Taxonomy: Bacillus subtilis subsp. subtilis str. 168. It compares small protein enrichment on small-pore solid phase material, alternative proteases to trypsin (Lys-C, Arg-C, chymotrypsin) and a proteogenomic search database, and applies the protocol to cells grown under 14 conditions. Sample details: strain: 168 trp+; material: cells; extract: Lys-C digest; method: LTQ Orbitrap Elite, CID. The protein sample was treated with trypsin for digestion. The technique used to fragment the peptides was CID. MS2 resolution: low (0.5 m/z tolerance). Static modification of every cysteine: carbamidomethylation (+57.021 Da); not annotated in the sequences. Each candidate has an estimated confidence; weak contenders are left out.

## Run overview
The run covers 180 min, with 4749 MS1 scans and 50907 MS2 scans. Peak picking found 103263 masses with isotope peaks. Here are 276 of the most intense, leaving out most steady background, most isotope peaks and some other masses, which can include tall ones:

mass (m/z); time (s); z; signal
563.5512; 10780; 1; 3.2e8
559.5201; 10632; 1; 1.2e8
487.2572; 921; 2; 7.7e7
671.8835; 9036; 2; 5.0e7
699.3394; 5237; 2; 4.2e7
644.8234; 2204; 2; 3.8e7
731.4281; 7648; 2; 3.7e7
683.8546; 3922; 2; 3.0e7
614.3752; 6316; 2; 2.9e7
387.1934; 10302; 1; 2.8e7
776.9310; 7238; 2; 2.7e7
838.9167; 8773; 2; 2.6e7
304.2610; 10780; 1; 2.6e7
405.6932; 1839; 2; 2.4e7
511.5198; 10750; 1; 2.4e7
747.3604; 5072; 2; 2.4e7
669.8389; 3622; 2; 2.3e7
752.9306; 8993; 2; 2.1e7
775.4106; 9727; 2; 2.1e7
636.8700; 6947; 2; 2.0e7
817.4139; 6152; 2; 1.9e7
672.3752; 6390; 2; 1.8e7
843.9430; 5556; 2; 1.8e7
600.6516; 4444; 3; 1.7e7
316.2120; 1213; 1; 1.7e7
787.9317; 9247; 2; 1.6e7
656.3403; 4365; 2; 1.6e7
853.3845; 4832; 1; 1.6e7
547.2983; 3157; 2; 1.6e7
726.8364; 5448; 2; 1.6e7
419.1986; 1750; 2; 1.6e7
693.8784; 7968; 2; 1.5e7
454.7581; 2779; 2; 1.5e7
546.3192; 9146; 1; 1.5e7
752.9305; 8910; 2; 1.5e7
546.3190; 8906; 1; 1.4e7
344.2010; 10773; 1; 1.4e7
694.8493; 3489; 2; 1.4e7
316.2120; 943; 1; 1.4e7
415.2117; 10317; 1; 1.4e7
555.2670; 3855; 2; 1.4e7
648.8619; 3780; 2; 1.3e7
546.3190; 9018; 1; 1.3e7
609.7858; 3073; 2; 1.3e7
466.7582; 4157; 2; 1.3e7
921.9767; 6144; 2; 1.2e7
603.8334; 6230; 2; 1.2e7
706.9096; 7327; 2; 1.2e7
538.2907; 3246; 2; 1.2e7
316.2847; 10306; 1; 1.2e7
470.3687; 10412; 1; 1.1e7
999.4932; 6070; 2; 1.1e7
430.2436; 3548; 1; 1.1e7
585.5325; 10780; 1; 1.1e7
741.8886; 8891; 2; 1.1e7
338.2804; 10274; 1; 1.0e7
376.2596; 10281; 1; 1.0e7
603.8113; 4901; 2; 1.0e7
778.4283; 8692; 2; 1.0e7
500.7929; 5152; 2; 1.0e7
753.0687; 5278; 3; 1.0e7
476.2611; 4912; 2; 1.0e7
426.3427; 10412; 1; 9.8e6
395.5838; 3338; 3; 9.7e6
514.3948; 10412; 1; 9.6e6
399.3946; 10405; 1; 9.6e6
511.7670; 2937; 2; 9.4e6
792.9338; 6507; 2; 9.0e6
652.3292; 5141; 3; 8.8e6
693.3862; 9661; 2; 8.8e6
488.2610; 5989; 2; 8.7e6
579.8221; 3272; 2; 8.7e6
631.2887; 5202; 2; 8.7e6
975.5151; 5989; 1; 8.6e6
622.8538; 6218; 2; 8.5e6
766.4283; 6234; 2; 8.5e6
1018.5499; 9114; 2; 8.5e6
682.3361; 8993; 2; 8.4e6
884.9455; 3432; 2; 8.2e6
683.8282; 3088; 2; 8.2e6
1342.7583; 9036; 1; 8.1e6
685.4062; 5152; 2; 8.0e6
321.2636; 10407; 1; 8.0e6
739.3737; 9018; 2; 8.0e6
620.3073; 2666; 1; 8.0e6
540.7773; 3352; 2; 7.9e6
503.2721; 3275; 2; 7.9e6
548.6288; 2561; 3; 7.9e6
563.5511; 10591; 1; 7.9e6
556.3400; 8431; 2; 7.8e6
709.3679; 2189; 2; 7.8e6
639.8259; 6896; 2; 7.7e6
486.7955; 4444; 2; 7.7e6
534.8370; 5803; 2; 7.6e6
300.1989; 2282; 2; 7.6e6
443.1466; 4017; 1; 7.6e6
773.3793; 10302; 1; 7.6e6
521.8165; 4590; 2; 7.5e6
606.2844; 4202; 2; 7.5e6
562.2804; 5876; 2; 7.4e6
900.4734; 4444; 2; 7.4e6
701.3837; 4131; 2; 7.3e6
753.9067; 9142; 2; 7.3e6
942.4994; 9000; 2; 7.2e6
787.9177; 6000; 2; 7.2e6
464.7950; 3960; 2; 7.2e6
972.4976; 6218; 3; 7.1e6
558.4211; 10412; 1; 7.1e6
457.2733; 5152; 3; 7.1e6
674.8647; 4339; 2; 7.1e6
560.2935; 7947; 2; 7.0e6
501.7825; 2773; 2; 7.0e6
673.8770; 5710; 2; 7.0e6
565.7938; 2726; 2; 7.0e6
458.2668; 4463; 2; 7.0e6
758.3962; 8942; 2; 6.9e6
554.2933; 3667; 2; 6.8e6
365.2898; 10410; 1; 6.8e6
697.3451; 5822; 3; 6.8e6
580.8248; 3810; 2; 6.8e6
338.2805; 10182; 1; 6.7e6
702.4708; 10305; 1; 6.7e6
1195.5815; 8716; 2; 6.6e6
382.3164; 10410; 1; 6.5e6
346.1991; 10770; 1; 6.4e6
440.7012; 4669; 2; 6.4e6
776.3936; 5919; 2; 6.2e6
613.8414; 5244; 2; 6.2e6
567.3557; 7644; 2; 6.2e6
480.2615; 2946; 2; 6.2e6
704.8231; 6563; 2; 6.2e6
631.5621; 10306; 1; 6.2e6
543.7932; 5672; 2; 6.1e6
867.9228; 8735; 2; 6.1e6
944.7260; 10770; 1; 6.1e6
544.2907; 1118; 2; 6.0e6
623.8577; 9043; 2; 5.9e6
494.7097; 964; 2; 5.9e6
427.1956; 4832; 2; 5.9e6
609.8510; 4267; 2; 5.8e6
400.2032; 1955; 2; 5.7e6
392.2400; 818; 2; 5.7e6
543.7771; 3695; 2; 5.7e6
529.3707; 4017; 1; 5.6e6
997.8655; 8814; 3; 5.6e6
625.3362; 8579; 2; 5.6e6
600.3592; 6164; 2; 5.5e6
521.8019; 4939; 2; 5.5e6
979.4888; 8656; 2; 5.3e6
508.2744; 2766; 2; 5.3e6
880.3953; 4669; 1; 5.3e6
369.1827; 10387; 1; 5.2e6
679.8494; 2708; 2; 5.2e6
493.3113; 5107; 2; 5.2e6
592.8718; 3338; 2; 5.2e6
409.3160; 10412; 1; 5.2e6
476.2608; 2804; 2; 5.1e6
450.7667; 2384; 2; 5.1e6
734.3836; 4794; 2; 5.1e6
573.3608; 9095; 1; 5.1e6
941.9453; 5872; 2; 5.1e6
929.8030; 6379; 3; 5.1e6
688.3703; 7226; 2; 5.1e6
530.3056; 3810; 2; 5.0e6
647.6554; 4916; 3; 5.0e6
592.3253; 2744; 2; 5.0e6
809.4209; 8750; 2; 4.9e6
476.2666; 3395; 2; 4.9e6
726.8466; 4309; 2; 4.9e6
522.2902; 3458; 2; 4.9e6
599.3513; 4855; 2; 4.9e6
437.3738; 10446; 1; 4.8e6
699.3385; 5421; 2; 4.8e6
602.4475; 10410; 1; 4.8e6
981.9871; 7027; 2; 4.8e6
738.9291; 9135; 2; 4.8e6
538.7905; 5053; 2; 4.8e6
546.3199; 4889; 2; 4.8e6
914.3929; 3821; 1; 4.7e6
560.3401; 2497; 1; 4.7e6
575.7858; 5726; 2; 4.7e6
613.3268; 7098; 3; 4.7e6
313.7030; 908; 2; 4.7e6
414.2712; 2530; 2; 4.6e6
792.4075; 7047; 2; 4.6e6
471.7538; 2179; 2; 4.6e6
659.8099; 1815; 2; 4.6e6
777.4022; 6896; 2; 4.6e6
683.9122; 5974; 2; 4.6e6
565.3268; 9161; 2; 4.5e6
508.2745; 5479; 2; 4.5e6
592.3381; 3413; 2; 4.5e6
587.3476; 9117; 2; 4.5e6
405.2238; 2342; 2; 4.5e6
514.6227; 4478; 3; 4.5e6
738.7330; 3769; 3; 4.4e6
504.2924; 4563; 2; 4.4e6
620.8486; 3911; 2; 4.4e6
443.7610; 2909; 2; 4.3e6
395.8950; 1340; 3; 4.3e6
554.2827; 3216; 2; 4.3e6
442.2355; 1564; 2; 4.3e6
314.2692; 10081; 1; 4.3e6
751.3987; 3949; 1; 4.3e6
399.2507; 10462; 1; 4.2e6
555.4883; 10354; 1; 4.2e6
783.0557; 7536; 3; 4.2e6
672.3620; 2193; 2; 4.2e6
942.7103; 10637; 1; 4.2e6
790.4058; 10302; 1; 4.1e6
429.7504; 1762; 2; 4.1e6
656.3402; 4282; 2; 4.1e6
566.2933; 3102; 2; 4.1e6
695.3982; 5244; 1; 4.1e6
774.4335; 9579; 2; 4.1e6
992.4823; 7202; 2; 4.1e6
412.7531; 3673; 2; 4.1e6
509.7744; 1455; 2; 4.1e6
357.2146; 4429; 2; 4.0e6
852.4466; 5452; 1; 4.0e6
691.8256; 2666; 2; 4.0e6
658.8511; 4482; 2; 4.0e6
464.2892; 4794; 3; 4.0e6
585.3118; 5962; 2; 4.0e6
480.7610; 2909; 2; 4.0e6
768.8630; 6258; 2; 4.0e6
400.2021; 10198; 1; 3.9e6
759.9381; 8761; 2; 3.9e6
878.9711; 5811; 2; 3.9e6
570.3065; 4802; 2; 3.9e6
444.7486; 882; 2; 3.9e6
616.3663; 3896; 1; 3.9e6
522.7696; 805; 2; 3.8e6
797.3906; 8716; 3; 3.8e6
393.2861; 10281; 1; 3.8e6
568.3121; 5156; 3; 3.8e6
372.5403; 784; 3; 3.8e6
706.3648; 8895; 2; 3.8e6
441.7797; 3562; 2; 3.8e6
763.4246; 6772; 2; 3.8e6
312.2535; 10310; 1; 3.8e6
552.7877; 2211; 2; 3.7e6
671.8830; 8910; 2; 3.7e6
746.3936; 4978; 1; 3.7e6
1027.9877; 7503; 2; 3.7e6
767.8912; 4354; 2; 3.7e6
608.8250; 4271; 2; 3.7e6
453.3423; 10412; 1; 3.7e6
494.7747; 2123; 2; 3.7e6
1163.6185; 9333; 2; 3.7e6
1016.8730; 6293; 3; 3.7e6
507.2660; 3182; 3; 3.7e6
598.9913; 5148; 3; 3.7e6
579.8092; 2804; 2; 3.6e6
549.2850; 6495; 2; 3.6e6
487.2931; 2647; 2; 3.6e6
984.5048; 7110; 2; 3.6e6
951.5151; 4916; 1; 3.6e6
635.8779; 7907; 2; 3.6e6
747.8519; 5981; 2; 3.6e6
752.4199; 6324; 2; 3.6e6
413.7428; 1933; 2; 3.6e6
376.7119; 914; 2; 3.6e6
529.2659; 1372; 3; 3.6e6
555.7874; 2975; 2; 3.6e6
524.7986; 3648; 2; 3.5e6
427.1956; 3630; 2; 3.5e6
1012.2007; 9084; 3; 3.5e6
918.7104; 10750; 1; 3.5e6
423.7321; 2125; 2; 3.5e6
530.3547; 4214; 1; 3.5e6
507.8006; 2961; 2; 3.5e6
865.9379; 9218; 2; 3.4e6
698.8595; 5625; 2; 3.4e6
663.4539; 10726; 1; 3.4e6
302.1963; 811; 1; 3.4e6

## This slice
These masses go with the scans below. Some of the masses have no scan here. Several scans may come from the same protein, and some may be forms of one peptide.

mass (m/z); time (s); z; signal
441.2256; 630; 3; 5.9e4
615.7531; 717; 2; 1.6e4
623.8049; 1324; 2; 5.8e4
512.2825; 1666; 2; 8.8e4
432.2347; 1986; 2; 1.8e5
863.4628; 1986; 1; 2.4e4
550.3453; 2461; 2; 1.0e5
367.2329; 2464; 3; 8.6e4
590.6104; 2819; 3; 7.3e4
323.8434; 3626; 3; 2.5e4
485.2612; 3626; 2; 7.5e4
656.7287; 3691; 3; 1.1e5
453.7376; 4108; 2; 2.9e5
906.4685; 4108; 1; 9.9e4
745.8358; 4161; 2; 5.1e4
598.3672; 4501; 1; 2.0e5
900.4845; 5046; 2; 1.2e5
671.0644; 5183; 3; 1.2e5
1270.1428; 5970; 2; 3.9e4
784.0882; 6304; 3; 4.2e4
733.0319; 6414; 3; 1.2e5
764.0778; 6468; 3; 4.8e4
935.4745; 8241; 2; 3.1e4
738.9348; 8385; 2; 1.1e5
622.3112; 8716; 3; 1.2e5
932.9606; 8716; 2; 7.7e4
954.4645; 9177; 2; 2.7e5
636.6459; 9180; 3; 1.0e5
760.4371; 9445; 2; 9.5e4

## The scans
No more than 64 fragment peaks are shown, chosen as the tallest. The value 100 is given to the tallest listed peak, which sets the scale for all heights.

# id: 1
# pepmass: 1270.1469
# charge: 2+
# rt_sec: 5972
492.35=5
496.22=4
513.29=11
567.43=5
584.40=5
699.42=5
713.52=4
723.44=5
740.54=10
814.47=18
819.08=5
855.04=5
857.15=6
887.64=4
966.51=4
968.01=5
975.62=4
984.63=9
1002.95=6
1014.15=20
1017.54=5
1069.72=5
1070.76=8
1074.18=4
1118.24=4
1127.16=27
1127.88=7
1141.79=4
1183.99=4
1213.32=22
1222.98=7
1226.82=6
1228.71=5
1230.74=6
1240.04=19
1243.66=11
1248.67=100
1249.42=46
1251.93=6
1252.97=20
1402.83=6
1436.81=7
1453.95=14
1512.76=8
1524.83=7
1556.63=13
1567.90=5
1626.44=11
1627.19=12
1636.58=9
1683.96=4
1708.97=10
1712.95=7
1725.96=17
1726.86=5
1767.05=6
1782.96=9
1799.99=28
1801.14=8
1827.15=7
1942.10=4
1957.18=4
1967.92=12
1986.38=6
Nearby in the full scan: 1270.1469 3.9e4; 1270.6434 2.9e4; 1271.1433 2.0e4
Annotated peaks:
b5	513.29
y7	713.52
b7-NH3	723.44
b7	740.54
y8	814.47
y18^2+	857.15
y10-H2O	966.51
y10	984.63
y21^2+	1014.15
b11-NH3	1069.72
y22^2+	1070.76
y23^2+	1127.16
y25^2+	1213.32
a13	1243.66
y15-NH3	1436.81
y15	1453.95
y16	1524.83
b18-NH3	1708.97
y18	1712.95
b18	1725.96
b18 isotope	1726.86
y19-NH3	1782.96
y19	1799.99
y19 isotope	1801.14
b19	1827.15
a21	1957.18
Proposed peptide: (carb)-AGDIINISSTAGQRGAAVTSAYSASK, probability 75%

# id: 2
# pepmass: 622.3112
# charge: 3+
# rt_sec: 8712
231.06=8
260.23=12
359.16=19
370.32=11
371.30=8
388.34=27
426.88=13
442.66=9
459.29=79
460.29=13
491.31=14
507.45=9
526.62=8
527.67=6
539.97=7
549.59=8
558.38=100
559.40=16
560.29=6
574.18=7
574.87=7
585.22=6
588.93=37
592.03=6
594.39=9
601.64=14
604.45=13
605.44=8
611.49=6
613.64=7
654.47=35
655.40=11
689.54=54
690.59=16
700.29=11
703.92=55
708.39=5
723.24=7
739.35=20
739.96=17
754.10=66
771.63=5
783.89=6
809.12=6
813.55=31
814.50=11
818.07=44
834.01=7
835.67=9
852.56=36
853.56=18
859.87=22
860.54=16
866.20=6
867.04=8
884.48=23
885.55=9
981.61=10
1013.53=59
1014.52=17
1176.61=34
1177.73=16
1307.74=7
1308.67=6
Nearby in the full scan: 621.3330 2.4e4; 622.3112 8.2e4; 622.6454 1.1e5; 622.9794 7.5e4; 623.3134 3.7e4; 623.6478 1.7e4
Annotated peaks:
b2	231.06
y2	260.23
b3	359.16
y3-H2O	370.32
y3	388.34
y7^2+	426.88
b8^2+	442.66
y4	459.29
y4 isotope	460.29
y8^2+	491.31
b9^2+	507.45
y5	558.38
y5 isotope	559.40
b5	585.22
b10^2+	588.93
b11^2+	654.47
y6	689.54
y6 isotope	690.59
b6	700.29
b12^2+	703.92
b13^2+	739.35
y13^2+	754.10
y14-H2O^2+	809.12
b7	813.55
b7 isotope	814.50
y14^2+	818.07
y7	852.56
y7 isotope	853.56
b15^2+	859.87
b8	884.48
b8 isotope	885.55
y8	981.61
b9	1013.53
b9 isotope	1014.52
b10	1176.61
b10 isotope	1177.73
b11	1307.74
b11 isotope	1308.67
Proposed peptide: VMQPEDLAEYMVAQLK, probability 99%

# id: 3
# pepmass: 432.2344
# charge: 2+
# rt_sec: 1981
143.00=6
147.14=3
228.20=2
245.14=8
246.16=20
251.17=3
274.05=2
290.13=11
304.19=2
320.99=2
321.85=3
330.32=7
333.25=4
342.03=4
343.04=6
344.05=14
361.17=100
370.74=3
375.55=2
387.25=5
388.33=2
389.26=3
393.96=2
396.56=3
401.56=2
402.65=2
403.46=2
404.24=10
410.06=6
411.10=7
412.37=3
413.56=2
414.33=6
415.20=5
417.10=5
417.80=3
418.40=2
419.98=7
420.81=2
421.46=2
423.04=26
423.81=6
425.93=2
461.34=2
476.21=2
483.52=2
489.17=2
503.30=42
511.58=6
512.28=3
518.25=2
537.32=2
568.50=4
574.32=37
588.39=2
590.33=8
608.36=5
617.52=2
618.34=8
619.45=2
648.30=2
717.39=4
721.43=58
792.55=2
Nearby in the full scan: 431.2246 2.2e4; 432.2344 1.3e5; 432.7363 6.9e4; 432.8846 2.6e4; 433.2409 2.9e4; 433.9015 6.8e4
Annotated peaks:
b2	143.00
y1	147.14
y2	246.16
b3	290.13
y3 or b4	361.17
a5	404.24
p-H2O^2+	423.04
y5	503.30
y6	574.32
a7	590.33
b7	618.34
b7 isotope	619.45
b8	717.39
y7	721.43
Proposed peptide: AAFAAADVK, probability 99%

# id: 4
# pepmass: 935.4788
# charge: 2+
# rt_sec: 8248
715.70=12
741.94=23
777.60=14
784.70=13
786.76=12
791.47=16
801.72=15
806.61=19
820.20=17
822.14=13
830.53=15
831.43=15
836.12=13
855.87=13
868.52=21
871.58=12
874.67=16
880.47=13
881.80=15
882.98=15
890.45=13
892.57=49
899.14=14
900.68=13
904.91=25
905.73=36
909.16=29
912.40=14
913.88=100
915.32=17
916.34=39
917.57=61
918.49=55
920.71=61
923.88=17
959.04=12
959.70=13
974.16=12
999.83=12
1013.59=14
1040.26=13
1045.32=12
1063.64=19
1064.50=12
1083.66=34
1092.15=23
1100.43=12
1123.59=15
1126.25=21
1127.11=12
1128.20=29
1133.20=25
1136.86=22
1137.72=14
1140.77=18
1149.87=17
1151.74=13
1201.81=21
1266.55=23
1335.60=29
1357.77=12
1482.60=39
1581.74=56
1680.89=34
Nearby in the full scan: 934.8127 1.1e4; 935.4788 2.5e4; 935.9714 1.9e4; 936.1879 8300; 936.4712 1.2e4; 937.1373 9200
Annotated peaks: none made
Proposed peptide: unknown

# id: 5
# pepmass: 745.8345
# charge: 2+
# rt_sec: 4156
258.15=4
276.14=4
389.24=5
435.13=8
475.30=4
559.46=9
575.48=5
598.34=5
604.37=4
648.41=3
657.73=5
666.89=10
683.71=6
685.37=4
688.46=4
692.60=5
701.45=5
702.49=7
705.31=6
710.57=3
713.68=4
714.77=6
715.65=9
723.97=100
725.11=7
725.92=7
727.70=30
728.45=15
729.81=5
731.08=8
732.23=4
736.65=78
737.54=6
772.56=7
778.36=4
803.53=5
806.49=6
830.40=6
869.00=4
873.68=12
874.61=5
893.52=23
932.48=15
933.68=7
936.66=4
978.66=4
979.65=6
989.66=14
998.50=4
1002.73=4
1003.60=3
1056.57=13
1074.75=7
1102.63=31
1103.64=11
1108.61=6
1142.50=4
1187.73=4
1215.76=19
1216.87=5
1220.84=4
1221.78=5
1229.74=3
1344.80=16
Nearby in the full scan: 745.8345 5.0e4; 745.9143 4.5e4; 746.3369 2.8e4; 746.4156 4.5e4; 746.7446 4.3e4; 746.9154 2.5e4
Annotated peaks:
b3	435.13
y5	475.30
b4	598.34
y6	604.37
y12^2+	666.89
b5	685.37
y7-NH3	688.46
y7	705.31
p-H2O^2+	736.65
y8	806.49
y9	893.52
b8-H2O	998.50
y10	1056.57
b12	1344.80
Proposed peptide: (carb)-DLYYSTTESSGPK, probability 80%

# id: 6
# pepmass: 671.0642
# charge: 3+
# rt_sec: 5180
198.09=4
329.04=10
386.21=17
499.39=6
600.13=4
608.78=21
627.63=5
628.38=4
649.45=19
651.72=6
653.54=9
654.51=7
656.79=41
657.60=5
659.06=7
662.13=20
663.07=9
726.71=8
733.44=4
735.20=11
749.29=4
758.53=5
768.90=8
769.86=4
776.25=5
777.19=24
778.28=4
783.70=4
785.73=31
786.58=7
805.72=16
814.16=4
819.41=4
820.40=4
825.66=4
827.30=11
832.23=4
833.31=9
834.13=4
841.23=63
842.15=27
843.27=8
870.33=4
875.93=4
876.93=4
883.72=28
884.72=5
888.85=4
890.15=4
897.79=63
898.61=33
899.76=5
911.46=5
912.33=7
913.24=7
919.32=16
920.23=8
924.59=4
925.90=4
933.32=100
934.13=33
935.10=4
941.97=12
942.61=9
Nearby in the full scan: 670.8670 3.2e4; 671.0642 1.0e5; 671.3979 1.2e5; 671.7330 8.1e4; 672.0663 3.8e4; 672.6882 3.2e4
Annotated peaks:
b2-H2O	198.09
b3	329.04
y13^2+	649.45
y16^2+	735.20
y8	758.53
y17^2+	785.73
b17^2+	805.72
b18^2+	841.23
b9	870.33
b19^2+	897.79
b20^2+	933.32
Proposed peptide: (carb)-TALITGGGRGIGRATALALAK, probability 85%

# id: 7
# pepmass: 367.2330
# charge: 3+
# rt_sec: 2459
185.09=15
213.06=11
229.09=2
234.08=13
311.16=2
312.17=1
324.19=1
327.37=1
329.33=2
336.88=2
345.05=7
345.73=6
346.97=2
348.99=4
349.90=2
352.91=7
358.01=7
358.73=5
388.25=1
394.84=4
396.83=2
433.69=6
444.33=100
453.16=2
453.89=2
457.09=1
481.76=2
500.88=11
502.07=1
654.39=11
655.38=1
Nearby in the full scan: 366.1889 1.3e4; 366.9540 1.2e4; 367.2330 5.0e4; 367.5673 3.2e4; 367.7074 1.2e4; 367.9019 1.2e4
Annotated peaks:
a2	185.09
b2	213.06
y2	234.08
y3	348.99
y7^2+	394.84
b8^2+	433.69
y8^2+	444.33
y9^2+	500.88
Proposed peptide: VIVLRAVDSK, probability 99%

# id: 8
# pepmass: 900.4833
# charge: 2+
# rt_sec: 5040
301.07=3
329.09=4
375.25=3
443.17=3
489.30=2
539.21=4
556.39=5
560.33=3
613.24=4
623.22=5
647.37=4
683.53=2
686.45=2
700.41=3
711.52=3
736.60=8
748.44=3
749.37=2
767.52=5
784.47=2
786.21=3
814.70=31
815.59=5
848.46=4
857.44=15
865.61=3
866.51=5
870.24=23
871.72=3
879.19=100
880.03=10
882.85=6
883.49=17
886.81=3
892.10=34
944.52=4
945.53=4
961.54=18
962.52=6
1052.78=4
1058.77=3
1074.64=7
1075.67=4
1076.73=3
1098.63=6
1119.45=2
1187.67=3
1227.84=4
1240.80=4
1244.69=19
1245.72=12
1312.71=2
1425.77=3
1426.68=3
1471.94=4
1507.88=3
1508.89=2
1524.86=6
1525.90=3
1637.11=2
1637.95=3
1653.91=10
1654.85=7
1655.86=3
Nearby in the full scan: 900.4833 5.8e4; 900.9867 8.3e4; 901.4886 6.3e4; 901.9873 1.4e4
Annotated peaks:
b3	329.09
y3	375.25
b4	443.17
y4	489.30
b5-NH3	539.21
b5	556.39
y5	560.33
b6	613.24
y6	647.37
y14^2+	736.60
y7	748.44
y16^2+	814.70
y9-NH3	944.52
y9	961.54
y9 isotope	962.52
y10	1074.64
y10 isotope	1075.67
y11	1187.67
b12	1240.80
y12	1244.69
y12 isotope	1245.72
b14	1425.77
b14 isotope	1426.68
y14	1471.94
b15-NH3	1507.88
b15-NH3 isotope	1508.89
b15	1524.86
b15 isotope	1525.90
b16	1653.91
b16 isotope	1654.85
Proposed peptide: (carb)-EGVNIGLIGRTSANVEK, probability 90%

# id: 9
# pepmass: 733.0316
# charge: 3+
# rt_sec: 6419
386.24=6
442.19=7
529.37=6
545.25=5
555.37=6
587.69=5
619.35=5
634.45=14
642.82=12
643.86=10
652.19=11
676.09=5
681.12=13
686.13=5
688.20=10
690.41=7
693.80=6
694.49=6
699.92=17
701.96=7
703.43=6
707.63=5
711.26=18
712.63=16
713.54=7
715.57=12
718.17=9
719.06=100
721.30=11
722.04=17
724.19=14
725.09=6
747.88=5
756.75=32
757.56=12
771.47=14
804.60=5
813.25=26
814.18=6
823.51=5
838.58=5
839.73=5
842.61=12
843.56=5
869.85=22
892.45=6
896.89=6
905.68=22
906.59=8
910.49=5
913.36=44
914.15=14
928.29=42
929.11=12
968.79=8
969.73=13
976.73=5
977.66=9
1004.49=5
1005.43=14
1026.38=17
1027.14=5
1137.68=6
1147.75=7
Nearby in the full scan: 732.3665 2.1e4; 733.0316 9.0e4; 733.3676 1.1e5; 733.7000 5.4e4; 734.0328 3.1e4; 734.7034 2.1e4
Annotated peaks:
b5-H2O	442.19
b6-H2O	555.37
y5	634.45
b12^2+	642.82
y18^3+	681.12
y12^2+	688.20
y19^3+	699.92
y13^2+	756.75
y6	771.47
y14^2+	813.25
b8	823.51
y7	842.61
y7 isotope	843.56
y15^2+	869.85
b9-H2O	892.45
b17^2+	905.68
b9	910.49
y16^2+ or y8	913.36
b18^2+	969.73
b19^2+	1026.38
b11	1137.68
Proposed peptide: (carb)-GGSQSLIHSLNFAAHMDQLK, probability 75%

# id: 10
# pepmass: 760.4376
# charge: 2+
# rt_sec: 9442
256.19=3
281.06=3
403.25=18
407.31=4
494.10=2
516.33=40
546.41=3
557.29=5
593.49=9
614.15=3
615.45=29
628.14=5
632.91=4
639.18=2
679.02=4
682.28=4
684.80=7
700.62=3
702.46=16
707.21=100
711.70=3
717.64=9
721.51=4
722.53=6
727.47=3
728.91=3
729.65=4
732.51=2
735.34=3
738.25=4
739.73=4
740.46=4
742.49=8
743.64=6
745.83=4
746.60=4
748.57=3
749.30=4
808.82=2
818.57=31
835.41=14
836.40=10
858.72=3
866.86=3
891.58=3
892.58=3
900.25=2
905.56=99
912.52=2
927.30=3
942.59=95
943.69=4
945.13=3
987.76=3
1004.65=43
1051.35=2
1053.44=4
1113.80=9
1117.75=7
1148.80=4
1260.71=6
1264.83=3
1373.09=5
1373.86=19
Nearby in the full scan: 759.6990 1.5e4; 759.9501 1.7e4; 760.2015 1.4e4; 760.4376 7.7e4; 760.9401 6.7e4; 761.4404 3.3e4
Annotated peaks:
b2	256.19
b3	403.25
y3	407.31
b4	516.33
y4	593.49
b5	615.45
y10^2+	632.91
b6	702.46
y5	721.51
y6	818.57
y7	905.56
y8	1004.65
b9	1113.80
y9	1117.75
b10	1260.71
y10	1264.83
b11	1373.86
Proposed peptide: (carb)-IVFIVSPQWFIK, probability 90%

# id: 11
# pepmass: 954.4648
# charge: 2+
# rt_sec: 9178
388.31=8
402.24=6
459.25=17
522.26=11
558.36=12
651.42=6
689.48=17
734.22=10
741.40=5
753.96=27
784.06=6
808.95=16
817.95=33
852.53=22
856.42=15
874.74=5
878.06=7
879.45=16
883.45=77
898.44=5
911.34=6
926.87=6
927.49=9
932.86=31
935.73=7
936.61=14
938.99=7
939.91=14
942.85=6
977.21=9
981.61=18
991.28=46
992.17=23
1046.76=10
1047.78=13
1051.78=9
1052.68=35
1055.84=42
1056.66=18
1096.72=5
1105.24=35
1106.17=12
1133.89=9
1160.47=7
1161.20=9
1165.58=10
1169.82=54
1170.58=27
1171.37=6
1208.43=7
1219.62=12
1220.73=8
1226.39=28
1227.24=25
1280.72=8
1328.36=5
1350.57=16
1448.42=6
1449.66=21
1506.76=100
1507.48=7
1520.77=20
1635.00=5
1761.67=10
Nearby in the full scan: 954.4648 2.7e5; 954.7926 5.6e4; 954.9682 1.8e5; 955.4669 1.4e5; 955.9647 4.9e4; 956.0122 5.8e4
Compared with scan 2, this peptide measures about 43.00 Da heavier. Recurring here: scan 2's y3, y4, y5, y6, y7, y8, y13^2+ and y14^2+. Moved by the same mass: scan 2's b3 to 402.24, b7 to 856.42, b8 to 927.49, b10 to 1219.62, b11 to 1350.57.
Annotated peaks:
y3	388.31
b3	402.24
y4	459.25
y5	558.36
y6	689.48
y13^2+	753.96
y14-H2O^2+	808.95
y14^2+	817.95
y7	852.53
b7	856.42
y15^2+	883.45
b8	927.49
y8	981.61
y9	1052.68
y10	1165.58
b10	1219.62
b10 isotope	1220.73
y11	1280.72
b11	1350.57
b12	1449.66
y13	1506.76
b13	1520.77
y14	1635.00
Proposed peptide: (carb)-VMQPEDLAEYMVAQLK, probability 90%

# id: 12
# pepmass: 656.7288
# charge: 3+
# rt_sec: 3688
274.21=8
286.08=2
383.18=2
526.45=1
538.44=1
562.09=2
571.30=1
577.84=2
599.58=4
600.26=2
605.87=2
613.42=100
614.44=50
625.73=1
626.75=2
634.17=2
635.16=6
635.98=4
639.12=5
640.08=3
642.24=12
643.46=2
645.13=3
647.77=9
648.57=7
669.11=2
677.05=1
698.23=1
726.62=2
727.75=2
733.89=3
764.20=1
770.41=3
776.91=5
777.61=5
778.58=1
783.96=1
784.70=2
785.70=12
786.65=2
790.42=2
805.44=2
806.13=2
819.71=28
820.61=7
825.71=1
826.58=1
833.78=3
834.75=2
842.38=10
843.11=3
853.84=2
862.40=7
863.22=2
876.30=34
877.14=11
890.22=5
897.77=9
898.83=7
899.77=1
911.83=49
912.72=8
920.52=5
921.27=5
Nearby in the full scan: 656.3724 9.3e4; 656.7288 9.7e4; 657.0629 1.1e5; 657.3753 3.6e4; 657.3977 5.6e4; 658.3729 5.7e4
Compared with scan 6, the neutral mass is about 43.01 Da lighter. Shared peaks include scan 6's y17^2+. Shifted by that mass, divided by the ion's charge: that scan's b3 to 286.08, b18^2+ to 819.71, b19^2+ to 876.30, b20^2+ to 911.83.
Annotated peaks:
b3	286.08
y17^2+	785.70
b18^2+	819.71
y18^2+	842.38
b19^2+	876.30
b20^2+	911.83
Proposed peptide: TALITGGGRGIGRATALALAK, probability 98%

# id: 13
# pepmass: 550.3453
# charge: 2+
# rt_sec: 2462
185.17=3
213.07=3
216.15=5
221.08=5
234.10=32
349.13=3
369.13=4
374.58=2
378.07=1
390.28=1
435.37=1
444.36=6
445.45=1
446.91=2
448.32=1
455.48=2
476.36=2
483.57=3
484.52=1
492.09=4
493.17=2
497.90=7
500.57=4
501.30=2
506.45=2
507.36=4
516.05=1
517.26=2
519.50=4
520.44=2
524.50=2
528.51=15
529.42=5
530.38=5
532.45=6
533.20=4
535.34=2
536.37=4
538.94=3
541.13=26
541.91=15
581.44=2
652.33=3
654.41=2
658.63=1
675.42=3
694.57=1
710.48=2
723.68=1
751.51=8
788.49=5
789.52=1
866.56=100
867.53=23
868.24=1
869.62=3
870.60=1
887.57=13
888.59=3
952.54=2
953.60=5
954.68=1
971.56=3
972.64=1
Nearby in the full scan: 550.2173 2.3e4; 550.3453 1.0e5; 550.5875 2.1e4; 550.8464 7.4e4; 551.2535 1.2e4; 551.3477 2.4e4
Same neutral mass as scan 7, at another charge and at about the same time. Shared peaks include scan 7's b2, y2, y3 and y8^2+.
Annotated peaks:
a2	185.17
b2	213.07
y2-H2O	216.15
y2	234.10
y3	349.13
y8^2+	444.36
p-H2O^2+	541.13
b6	652.33
y6	675.42
b7	751.51
y7	788.49
y7 isotope	789.52
b8	866.56
b8 isotope	867.53
y8-H2O	869.62
y8	887.57
y8 isotope	888.59
b9	953.60
b9 isotope	954.68
Proposed peptide: VIVLRAVDSK, probability 99%

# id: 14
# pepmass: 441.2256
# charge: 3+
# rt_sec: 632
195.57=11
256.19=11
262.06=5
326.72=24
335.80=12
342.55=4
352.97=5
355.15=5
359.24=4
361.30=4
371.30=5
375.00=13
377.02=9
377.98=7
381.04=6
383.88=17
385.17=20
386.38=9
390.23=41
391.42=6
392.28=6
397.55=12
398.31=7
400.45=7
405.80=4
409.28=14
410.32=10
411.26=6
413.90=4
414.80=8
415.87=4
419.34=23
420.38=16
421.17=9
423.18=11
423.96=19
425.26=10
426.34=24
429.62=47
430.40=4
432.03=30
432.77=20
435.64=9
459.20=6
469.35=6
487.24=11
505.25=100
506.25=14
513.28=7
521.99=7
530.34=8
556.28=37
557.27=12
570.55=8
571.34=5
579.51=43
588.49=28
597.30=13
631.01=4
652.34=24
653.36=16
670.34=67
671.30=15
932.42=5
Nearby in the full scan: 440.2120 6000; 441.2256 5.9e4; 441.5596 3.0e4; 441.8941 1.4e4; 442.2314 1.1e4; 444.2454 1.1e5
Annotated peaks:
y3^2+	195.57
b2	256.19
y5^2+ or b6-H2O^2+	326.72
b6^2+	335.80
y6^2+	383.88
b3	385.17
y3	390.23
y3 isotope	391.42
b7^2+	409.28
b4-NH3	425.26
y8^2+	469.35
y4-H2O	487.24
y4	505.25
y4 isotope	506.25
b5	556.28
b5 isotope	557.27
b10-H2O^2+	579.51
b10^2+	588.49
y5	652.34
b6	670.34
b6 isotope	671.30
b8	932.42
Proposed peptide: RVEGNNFDSRK, probability 99%

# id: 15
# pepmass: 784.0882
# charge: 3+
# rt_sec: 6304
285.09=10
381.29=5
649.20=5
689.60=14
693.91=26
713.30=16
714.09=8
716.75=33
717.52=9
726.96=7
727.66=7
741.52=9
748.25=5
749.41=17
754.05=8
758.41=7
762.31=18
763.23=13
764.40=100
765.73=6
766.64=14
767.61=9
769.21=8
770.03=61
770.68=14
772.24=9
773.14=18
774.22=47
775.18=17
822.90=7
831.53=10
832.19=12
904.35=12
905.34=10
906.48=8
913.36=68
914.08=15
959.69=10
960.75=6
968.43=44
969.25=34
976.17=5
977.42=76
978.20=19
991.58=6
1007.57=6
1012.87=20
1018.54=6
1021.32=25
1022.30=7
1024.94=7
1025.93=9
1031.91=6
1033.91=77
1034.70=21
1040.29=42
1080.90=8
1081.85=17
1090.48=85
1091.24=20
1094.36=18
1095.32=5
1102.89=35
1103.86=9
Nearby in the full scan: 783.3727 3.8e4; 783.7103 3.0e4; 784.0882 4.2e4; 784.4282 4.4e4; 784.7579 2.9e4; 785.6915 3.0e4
Annotated peaks:
b2	285.09
b3-NH3	381.29
y16^3+ or b5	689.60
y11^2+	716.75
b12^2+	772.24
y12^2+	774.22
y13^2+	831.53
y14^2+	913.36
y15^2+	977.42
b8	1018.54
b16^2+	1021.32
y16^2+	1033.91
y17^2+	1090.48
b17^2+	1102.89
Proposed peptide: (carb)-QLLQYDDVLRQQREVIYK, probability 80%

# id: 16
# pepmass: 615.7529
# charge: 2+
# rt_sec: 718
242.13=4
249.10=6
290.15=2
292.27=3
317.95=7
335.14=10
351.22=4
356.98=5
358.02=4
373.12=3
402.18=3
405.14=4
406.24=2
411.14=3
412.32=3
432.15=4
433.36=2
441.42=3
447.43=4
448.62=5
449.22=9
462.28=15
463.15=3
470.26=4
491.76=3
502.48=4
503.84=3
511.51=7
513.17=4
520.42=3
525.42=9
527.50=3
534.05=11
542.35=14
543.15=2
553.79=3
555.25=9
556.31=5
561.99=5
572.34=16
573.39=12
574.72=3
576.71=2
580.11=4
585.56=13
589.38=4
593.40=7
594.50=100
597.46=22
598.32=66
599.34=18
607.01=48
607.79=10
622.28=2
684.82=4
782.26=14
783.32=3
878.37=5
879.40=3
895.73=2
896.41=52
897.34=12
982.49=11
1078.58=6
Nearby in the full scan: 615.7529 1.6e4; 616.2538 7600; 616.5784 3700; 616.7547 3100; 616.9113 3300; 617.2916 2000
Annotated peaks:
y2	249.10
b2	335.14
y3	405.14
b3-NH3	432.15
b3	449.22
y4	462.28
y4 isotope	463.15
b8^2+	542.35
p-H2O^2+	607.01
y5	622.28
y6	782.26
y6 isotope	783.32
y7-H2O	878.37
y7	896.41
y7 isotope	897.34
b7	982.49
Proposed peptide: (carb)-YKNCCGRTE, probability 65% / YK(carb)NCCGRTE, probability 25%

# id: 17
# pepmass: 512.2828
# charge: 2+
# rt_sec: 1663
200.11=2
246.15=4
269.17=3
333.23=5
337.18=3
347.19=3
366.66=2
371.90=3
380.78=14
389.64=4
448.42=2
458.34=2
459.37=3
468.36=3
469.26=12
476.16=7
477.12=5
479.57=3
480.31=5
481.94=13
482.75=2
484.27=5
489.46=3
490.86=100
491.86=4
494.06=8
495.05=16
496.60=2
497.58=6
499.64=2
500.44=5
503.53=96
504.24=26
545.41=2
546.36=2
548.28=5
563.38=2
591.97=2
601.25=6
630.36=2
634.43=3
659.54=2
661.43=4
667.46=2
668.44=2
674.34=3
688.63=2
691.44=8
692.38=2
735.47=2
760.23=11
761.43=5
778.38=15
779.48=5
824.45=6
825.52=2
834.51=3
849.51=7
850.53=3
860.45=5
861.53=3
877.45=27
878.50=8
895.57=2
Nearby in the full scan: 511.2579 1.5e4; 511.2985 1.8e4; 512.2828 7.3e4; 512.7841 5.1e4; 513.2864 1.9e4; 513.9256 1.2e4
Annotated peaks:
b1	200.11
y2	246.15
y3	333.23
b6-H2O^2+	380.78
b3	476.16
p-H2O^2+	503.53
p-NH3^2+	504.24
y5	548.28
b4	563.38
y6	661.43
b5-NH3	674.34
b5	691.44
b5 isotope	692.38
b6-H2O	760.23
b6	778.38
b6 isotope	779.48
y7	824.45
y7 isotope	825.52
b7-NH3	860.45
b7-NH3 isotope	861.53
b7	877.45
b7 isotope	878.50
Proposed peptide: (carb)-RYISQSVK, probability 90%

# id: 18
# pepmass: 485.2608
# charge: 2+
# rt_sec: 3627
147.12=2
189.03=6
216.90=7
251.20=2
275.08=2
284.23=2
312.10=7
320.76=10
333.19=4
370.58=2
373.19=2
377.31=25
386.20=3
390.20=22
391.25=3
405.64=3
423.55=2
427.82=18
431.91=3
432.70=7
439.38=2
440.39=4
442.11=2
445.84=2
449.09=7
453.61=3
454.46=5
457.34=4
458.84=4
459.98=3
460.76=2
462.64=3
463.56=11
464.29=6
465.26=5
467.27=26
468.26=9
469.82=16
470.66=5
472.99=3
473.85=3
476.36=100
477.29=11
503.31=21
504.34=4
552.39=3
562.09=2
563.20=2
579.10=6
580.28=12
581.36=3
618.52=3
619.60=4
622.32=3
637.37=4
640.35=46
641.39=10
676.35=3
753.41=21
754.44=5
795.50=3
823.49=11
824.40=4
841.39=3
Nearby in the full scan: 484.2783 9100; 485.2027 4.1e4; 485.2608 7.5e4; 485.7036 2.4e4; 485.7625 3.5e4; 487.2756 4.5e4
Annotated peaks:
y1	147.12
a2	189.03
b3-H2O	312.10
y5^2+	320.76
y2	333.19
y3-NH3	373.19
y6^2+	377.31
y3	390.20
y3 isotope	391.25
y7^2+	427.82
b4	467.27
b4 isotope	468.26
p-H2O^2+	476.36
y4	503.31
y4 isotope	504.34
b5	580.28
b5 isotope	581.36
y5-H2O	622.32
b6	637.37
y5	640.35
y5 isotope	641.39
y6	753.41
y6 isotope	754.44
b7	823.49
b7 isotope	824.40
Proposed peptide: DTIHIGWK, probability 99%

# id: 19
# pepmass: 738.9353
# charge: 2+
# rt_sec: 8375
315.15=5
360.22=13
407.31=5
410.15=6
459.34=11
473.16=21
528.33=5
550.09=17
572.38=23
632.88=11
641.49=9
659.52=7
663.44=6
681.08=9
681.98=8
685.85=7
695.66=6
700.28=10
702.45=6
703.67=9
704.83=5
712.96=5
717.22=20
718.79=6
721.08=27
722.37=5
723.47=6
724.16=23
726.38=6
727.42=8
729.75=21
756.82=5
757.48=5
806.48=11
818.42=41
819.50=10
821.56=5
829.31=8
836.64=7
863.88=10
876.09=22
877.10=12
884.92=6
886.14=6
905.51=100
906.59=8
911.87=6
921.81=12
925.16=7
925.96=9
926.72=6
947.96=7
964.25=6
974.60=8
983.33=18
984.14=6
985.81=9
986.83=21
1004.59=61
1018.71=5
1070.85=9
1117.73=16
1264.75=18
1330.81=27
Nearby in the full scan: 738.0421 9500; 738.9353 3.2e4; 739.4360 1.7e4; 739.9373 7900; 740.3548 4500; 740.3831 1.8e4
Compared with scan 10, this peptide measures about 43.00 Da lighter. The peaks in common include scan 10's y3, y6, y7, y8, y9, y10 and y10^2+. Moved by the same mass: that scan's b3 to 360.22, b5 to 572.38, b6 to 659.52, b11 to 1330.81.
Annotated peaks:
b3	360.22
y3	407.31
b5	572.38
y10^2+	632.88
b6-H2O	641.49
b6	659.52
p-H2O^2+	729.75
y6	818.42
y6 isotope	819.50
y7	905.51
y7 isotope	906.59
y8	1004.59
y9	1117.73
y10	1264.75
b11	1330.81
Proposed peptide: IVFIVSPQWFIK, probability 99%

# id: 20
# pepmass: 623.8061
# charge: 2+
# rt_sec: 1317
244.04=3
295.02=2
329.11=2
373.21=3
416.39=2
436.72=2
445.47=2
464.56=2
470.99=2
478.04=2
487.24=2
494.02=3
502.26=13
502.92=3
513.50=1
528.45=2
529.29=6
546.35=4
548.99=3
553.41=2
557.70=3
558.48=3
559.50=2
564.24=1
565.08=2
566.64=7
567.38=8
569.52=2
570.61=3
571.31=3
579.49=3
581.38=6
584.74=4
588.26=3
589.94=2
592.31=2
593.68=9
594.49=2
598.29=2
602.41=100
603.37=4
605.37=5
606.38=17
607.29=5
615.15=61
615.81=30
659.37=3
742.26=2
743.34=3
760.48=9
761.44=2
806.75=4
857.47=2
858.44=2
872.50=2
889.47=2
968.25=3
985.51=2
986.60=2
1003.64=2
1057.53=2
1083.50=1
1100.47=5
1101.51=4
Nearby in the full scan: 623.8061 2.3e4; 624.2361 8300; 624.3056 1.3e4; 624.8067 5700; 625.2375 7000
Annotated peaks:
y3-NH3	373.21
b4	487.24
y8^2+	502.26
y4-NH3	529.29
y4	546.35
b5-NH3	571.31
b5	588.26
p-H2O^2+	615.15
y5	659.37
y6-NH3	743.34
y6	760.48
y6 isotope	761.44
b7	857.47
y7-NH3	872.50
b9	1100.47
b9 isotope	1101.51
Proposed peptide: (carb)-AENETLRQDK, probability 85%

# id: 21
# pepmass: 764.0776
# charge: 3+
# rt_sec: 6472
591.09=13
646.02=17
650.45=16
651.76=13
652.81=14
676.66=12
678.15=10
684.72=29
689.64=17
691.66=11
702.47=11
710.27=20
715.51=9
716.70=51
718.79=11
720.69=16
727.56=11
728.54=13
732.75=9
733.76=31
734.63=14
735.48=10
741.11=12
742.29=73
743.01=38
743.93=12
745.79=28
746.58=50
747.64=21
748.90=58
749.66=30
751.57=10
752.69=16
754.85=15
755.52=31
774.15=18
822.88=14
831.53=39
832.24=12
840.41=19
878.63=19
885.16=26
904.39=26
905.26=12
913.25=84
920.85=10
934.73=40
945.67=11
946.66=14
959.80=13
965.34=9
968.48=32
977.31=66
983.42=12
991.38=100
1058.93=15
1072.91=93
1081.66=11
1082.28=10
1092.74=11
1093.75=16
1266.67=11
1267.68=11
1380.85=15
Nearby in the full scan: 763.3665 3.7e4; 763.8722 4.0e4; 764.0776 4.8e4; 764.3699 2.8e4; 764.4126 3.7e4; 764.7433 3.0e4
Annotated peaks:
y16^3+	689.64
y11^2+	716.70
b12^2+	742.29
y12^2+	774.15
y13^2+	831.53
b14^2+	885.16
y14^2+	913.25
b15^2+	934.73
y15^2+	977.31
b16^2+	991.38
b17^2+	1072.91
Proposed peptide: (pyro)-QLLQYDDVLRQQREVIYK, probability 95%

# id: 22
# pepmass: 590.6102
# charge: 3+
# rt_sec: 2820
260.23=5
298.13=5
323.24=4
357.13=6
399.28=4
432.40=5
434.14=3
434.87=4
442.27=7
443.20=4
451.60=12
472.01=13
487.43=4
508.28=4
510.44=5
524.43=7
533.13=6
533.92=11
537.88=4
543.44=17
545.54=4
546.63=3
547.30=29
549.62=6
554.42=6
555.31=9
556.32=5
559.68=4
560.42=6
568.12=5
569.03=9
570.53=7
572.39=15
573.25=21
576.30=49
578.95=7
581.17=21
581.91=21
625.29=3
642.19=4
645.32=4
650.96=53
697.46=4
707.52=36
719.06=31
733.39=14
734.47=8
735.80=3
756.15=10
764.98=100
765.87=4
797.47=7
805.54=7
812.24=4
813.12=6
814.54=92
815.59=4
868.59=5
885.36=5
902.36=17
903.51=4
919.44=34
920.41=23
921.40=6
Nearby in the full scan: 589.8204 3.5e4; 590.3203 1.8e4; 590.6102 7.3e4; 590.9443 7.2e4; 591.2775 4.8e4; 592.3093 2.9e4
Annotated peaks:
b3	357.13
y8^2+	451.60
y13^3+	472.01
y5	508.28
y15^3+	543.44
y6	645.32
y12^2+	650.96
y13^2+	707.52
y14^2+	764.98
b7	797.47
y15^2+	814.54
b8	868.59
y8	902.36
y8 isotope	903.51
Proposed peptide: (carb)-VVDIGRNAPCHCGSGK, probability 85%

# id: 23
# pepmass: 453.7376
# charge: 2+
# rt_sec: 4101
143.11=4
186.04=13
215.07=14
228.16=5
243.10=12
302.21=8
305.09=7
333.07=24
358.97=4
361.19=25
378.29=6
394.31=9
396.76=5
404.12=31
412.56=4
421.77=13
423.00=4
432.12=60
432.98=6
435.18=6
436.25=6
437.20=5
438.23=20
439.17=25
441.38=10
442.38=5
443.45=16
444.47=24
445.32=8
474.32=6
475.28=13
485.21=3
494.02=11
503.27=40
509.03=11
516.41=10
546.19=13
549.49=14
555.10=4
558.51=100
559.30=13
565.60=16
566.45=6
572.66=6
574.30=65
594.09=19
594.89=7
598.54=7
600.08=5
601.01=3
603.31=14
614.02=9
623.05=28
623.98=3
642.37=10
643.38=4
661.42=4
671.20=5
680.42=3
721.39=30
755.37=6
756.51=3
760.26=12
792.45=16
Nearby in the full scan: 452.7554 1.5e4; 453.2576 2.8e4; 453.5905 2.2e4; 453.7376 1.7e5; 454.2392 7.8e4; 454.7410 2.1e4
Relative to scan 3, the neutral mass is about 43.01 Da heavier. Recurring here: scan 3's y5, y6 and y7. Moved by the same mass: scan 3's b2 to 186.04, b3 to 333.07, b8 to 760.26.
Annotated peaks:
b2	186.04
y2-H2O	228.16
a3	305.09
b3	333.07
y3	361.19
y8^2+	396.76
b4	404.12
y4	432.12
y4 isotope	432.98
b5	475.28
y5-H2O	485.21
y5	503.27
b6	546.19
y6	574.30
y7	721.39
b8	760.26
y8	792.45
Proposed peptide: (carb)-AAFAAADVK, probability 90%

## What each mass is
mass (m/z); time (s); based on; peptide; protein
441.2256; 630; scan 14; RVEGNNFDSRK; secA
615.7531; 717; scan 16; (carb)-YKNCCGRTE (site uncertain); secA
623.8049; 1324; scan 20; (carb)-AENETLRQDK; yttA
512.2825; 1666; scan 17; (carb)-RYISQSVK; dltD
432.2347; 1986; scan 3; AAFAAADVK; yoxD
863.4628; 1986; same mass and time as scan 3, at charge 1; AAFAAADVK; yoxD
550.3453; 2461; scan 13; VIVLRAVDSK; secA
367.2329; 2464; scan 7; VIVLRAVDSK; secA
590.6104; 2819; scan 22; (carb)-VVDIGRNAPCHCGSGK; secA
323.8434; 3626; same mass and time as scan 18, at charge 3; DTIHIGWK; dltD
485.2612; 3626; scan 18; DTIHIGWK; dltD
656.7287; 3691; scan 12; TALITGGGRGIGRATALALAK; yoxD
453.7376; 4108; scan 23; (carb)-AAFAAADVK; yoxD
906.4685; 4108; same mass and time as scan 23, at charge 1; (carb)-AAFAAADVK; yoxD
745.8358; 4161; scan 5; (carb)-DLYYSTTESSGPK (uncertain); dltD, if the peptide is right
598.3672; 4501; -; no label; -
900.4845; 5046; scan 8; (carb)-EGVNIGLIGRTSANVEK; yoxD
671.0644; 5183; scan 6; (carb)-TALITGGGRGIGRATALALAK; yoxD
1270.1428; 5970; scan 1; (carb)-AGDIINISSTAGQRGAAVTSAYSASK (uncertain); yoxD, if the peptide is right
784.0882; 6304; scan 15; (carb)-QLLQYDDVLRQQREVIYK (uncertain); secA, if the peptide is right
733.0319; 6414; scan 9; (carb)-GGSQSLIHSLNFAAHMDQLK (uncertain); dltD, if the peptide is right
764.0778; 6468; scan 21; (pyro)-QLLQYDDVLRQQREVIYK; secA
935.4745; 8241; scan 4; no label; -
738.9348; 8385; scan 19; IVFIVSPQWFIK; dltD
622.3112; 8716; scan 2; VMQPEDLAEYMVAQLK; yoxD
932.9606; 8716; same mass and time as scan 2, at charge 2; VMQPEDLAEYMVAQLK; yoxD
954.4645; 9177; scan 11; (carb)-VMQPEDLAEYMVAQLK; yoxD
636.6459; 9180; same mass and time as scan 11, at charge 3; (carb)-VMQPEDLAEYMVAQLK; yoxD
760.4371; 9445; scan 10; (carb)-IVFIVSPQWFIK; dltD

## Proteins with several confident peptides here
- Scans 2, 3, 6, 8, 11, 12 and 23: 4 peptides of Uncharacterized oxidoreductase YoxD (yoxD, P14802). These scans cover residues 8-45, 57-65 and 206-221 of its 238 residues. Scan 1 may belong here too.
- Scans 7, 13, 14, 16, 21 and 22: 5 peptides of Protein translocase subunit SecA (secA, P28366). These scans cover residues 584-612, 714-723, 816-831 and 833-841 of its 841 residues. Scan 15 may belong here too.
- Scans 10, 17, 18 and 19: 3 peptides of Protein DltD (dltD, P39578). These scans cover residues 122-133, 229-236 and 364-371 of its 392 residues. Scans 5 and 9 may belong here too.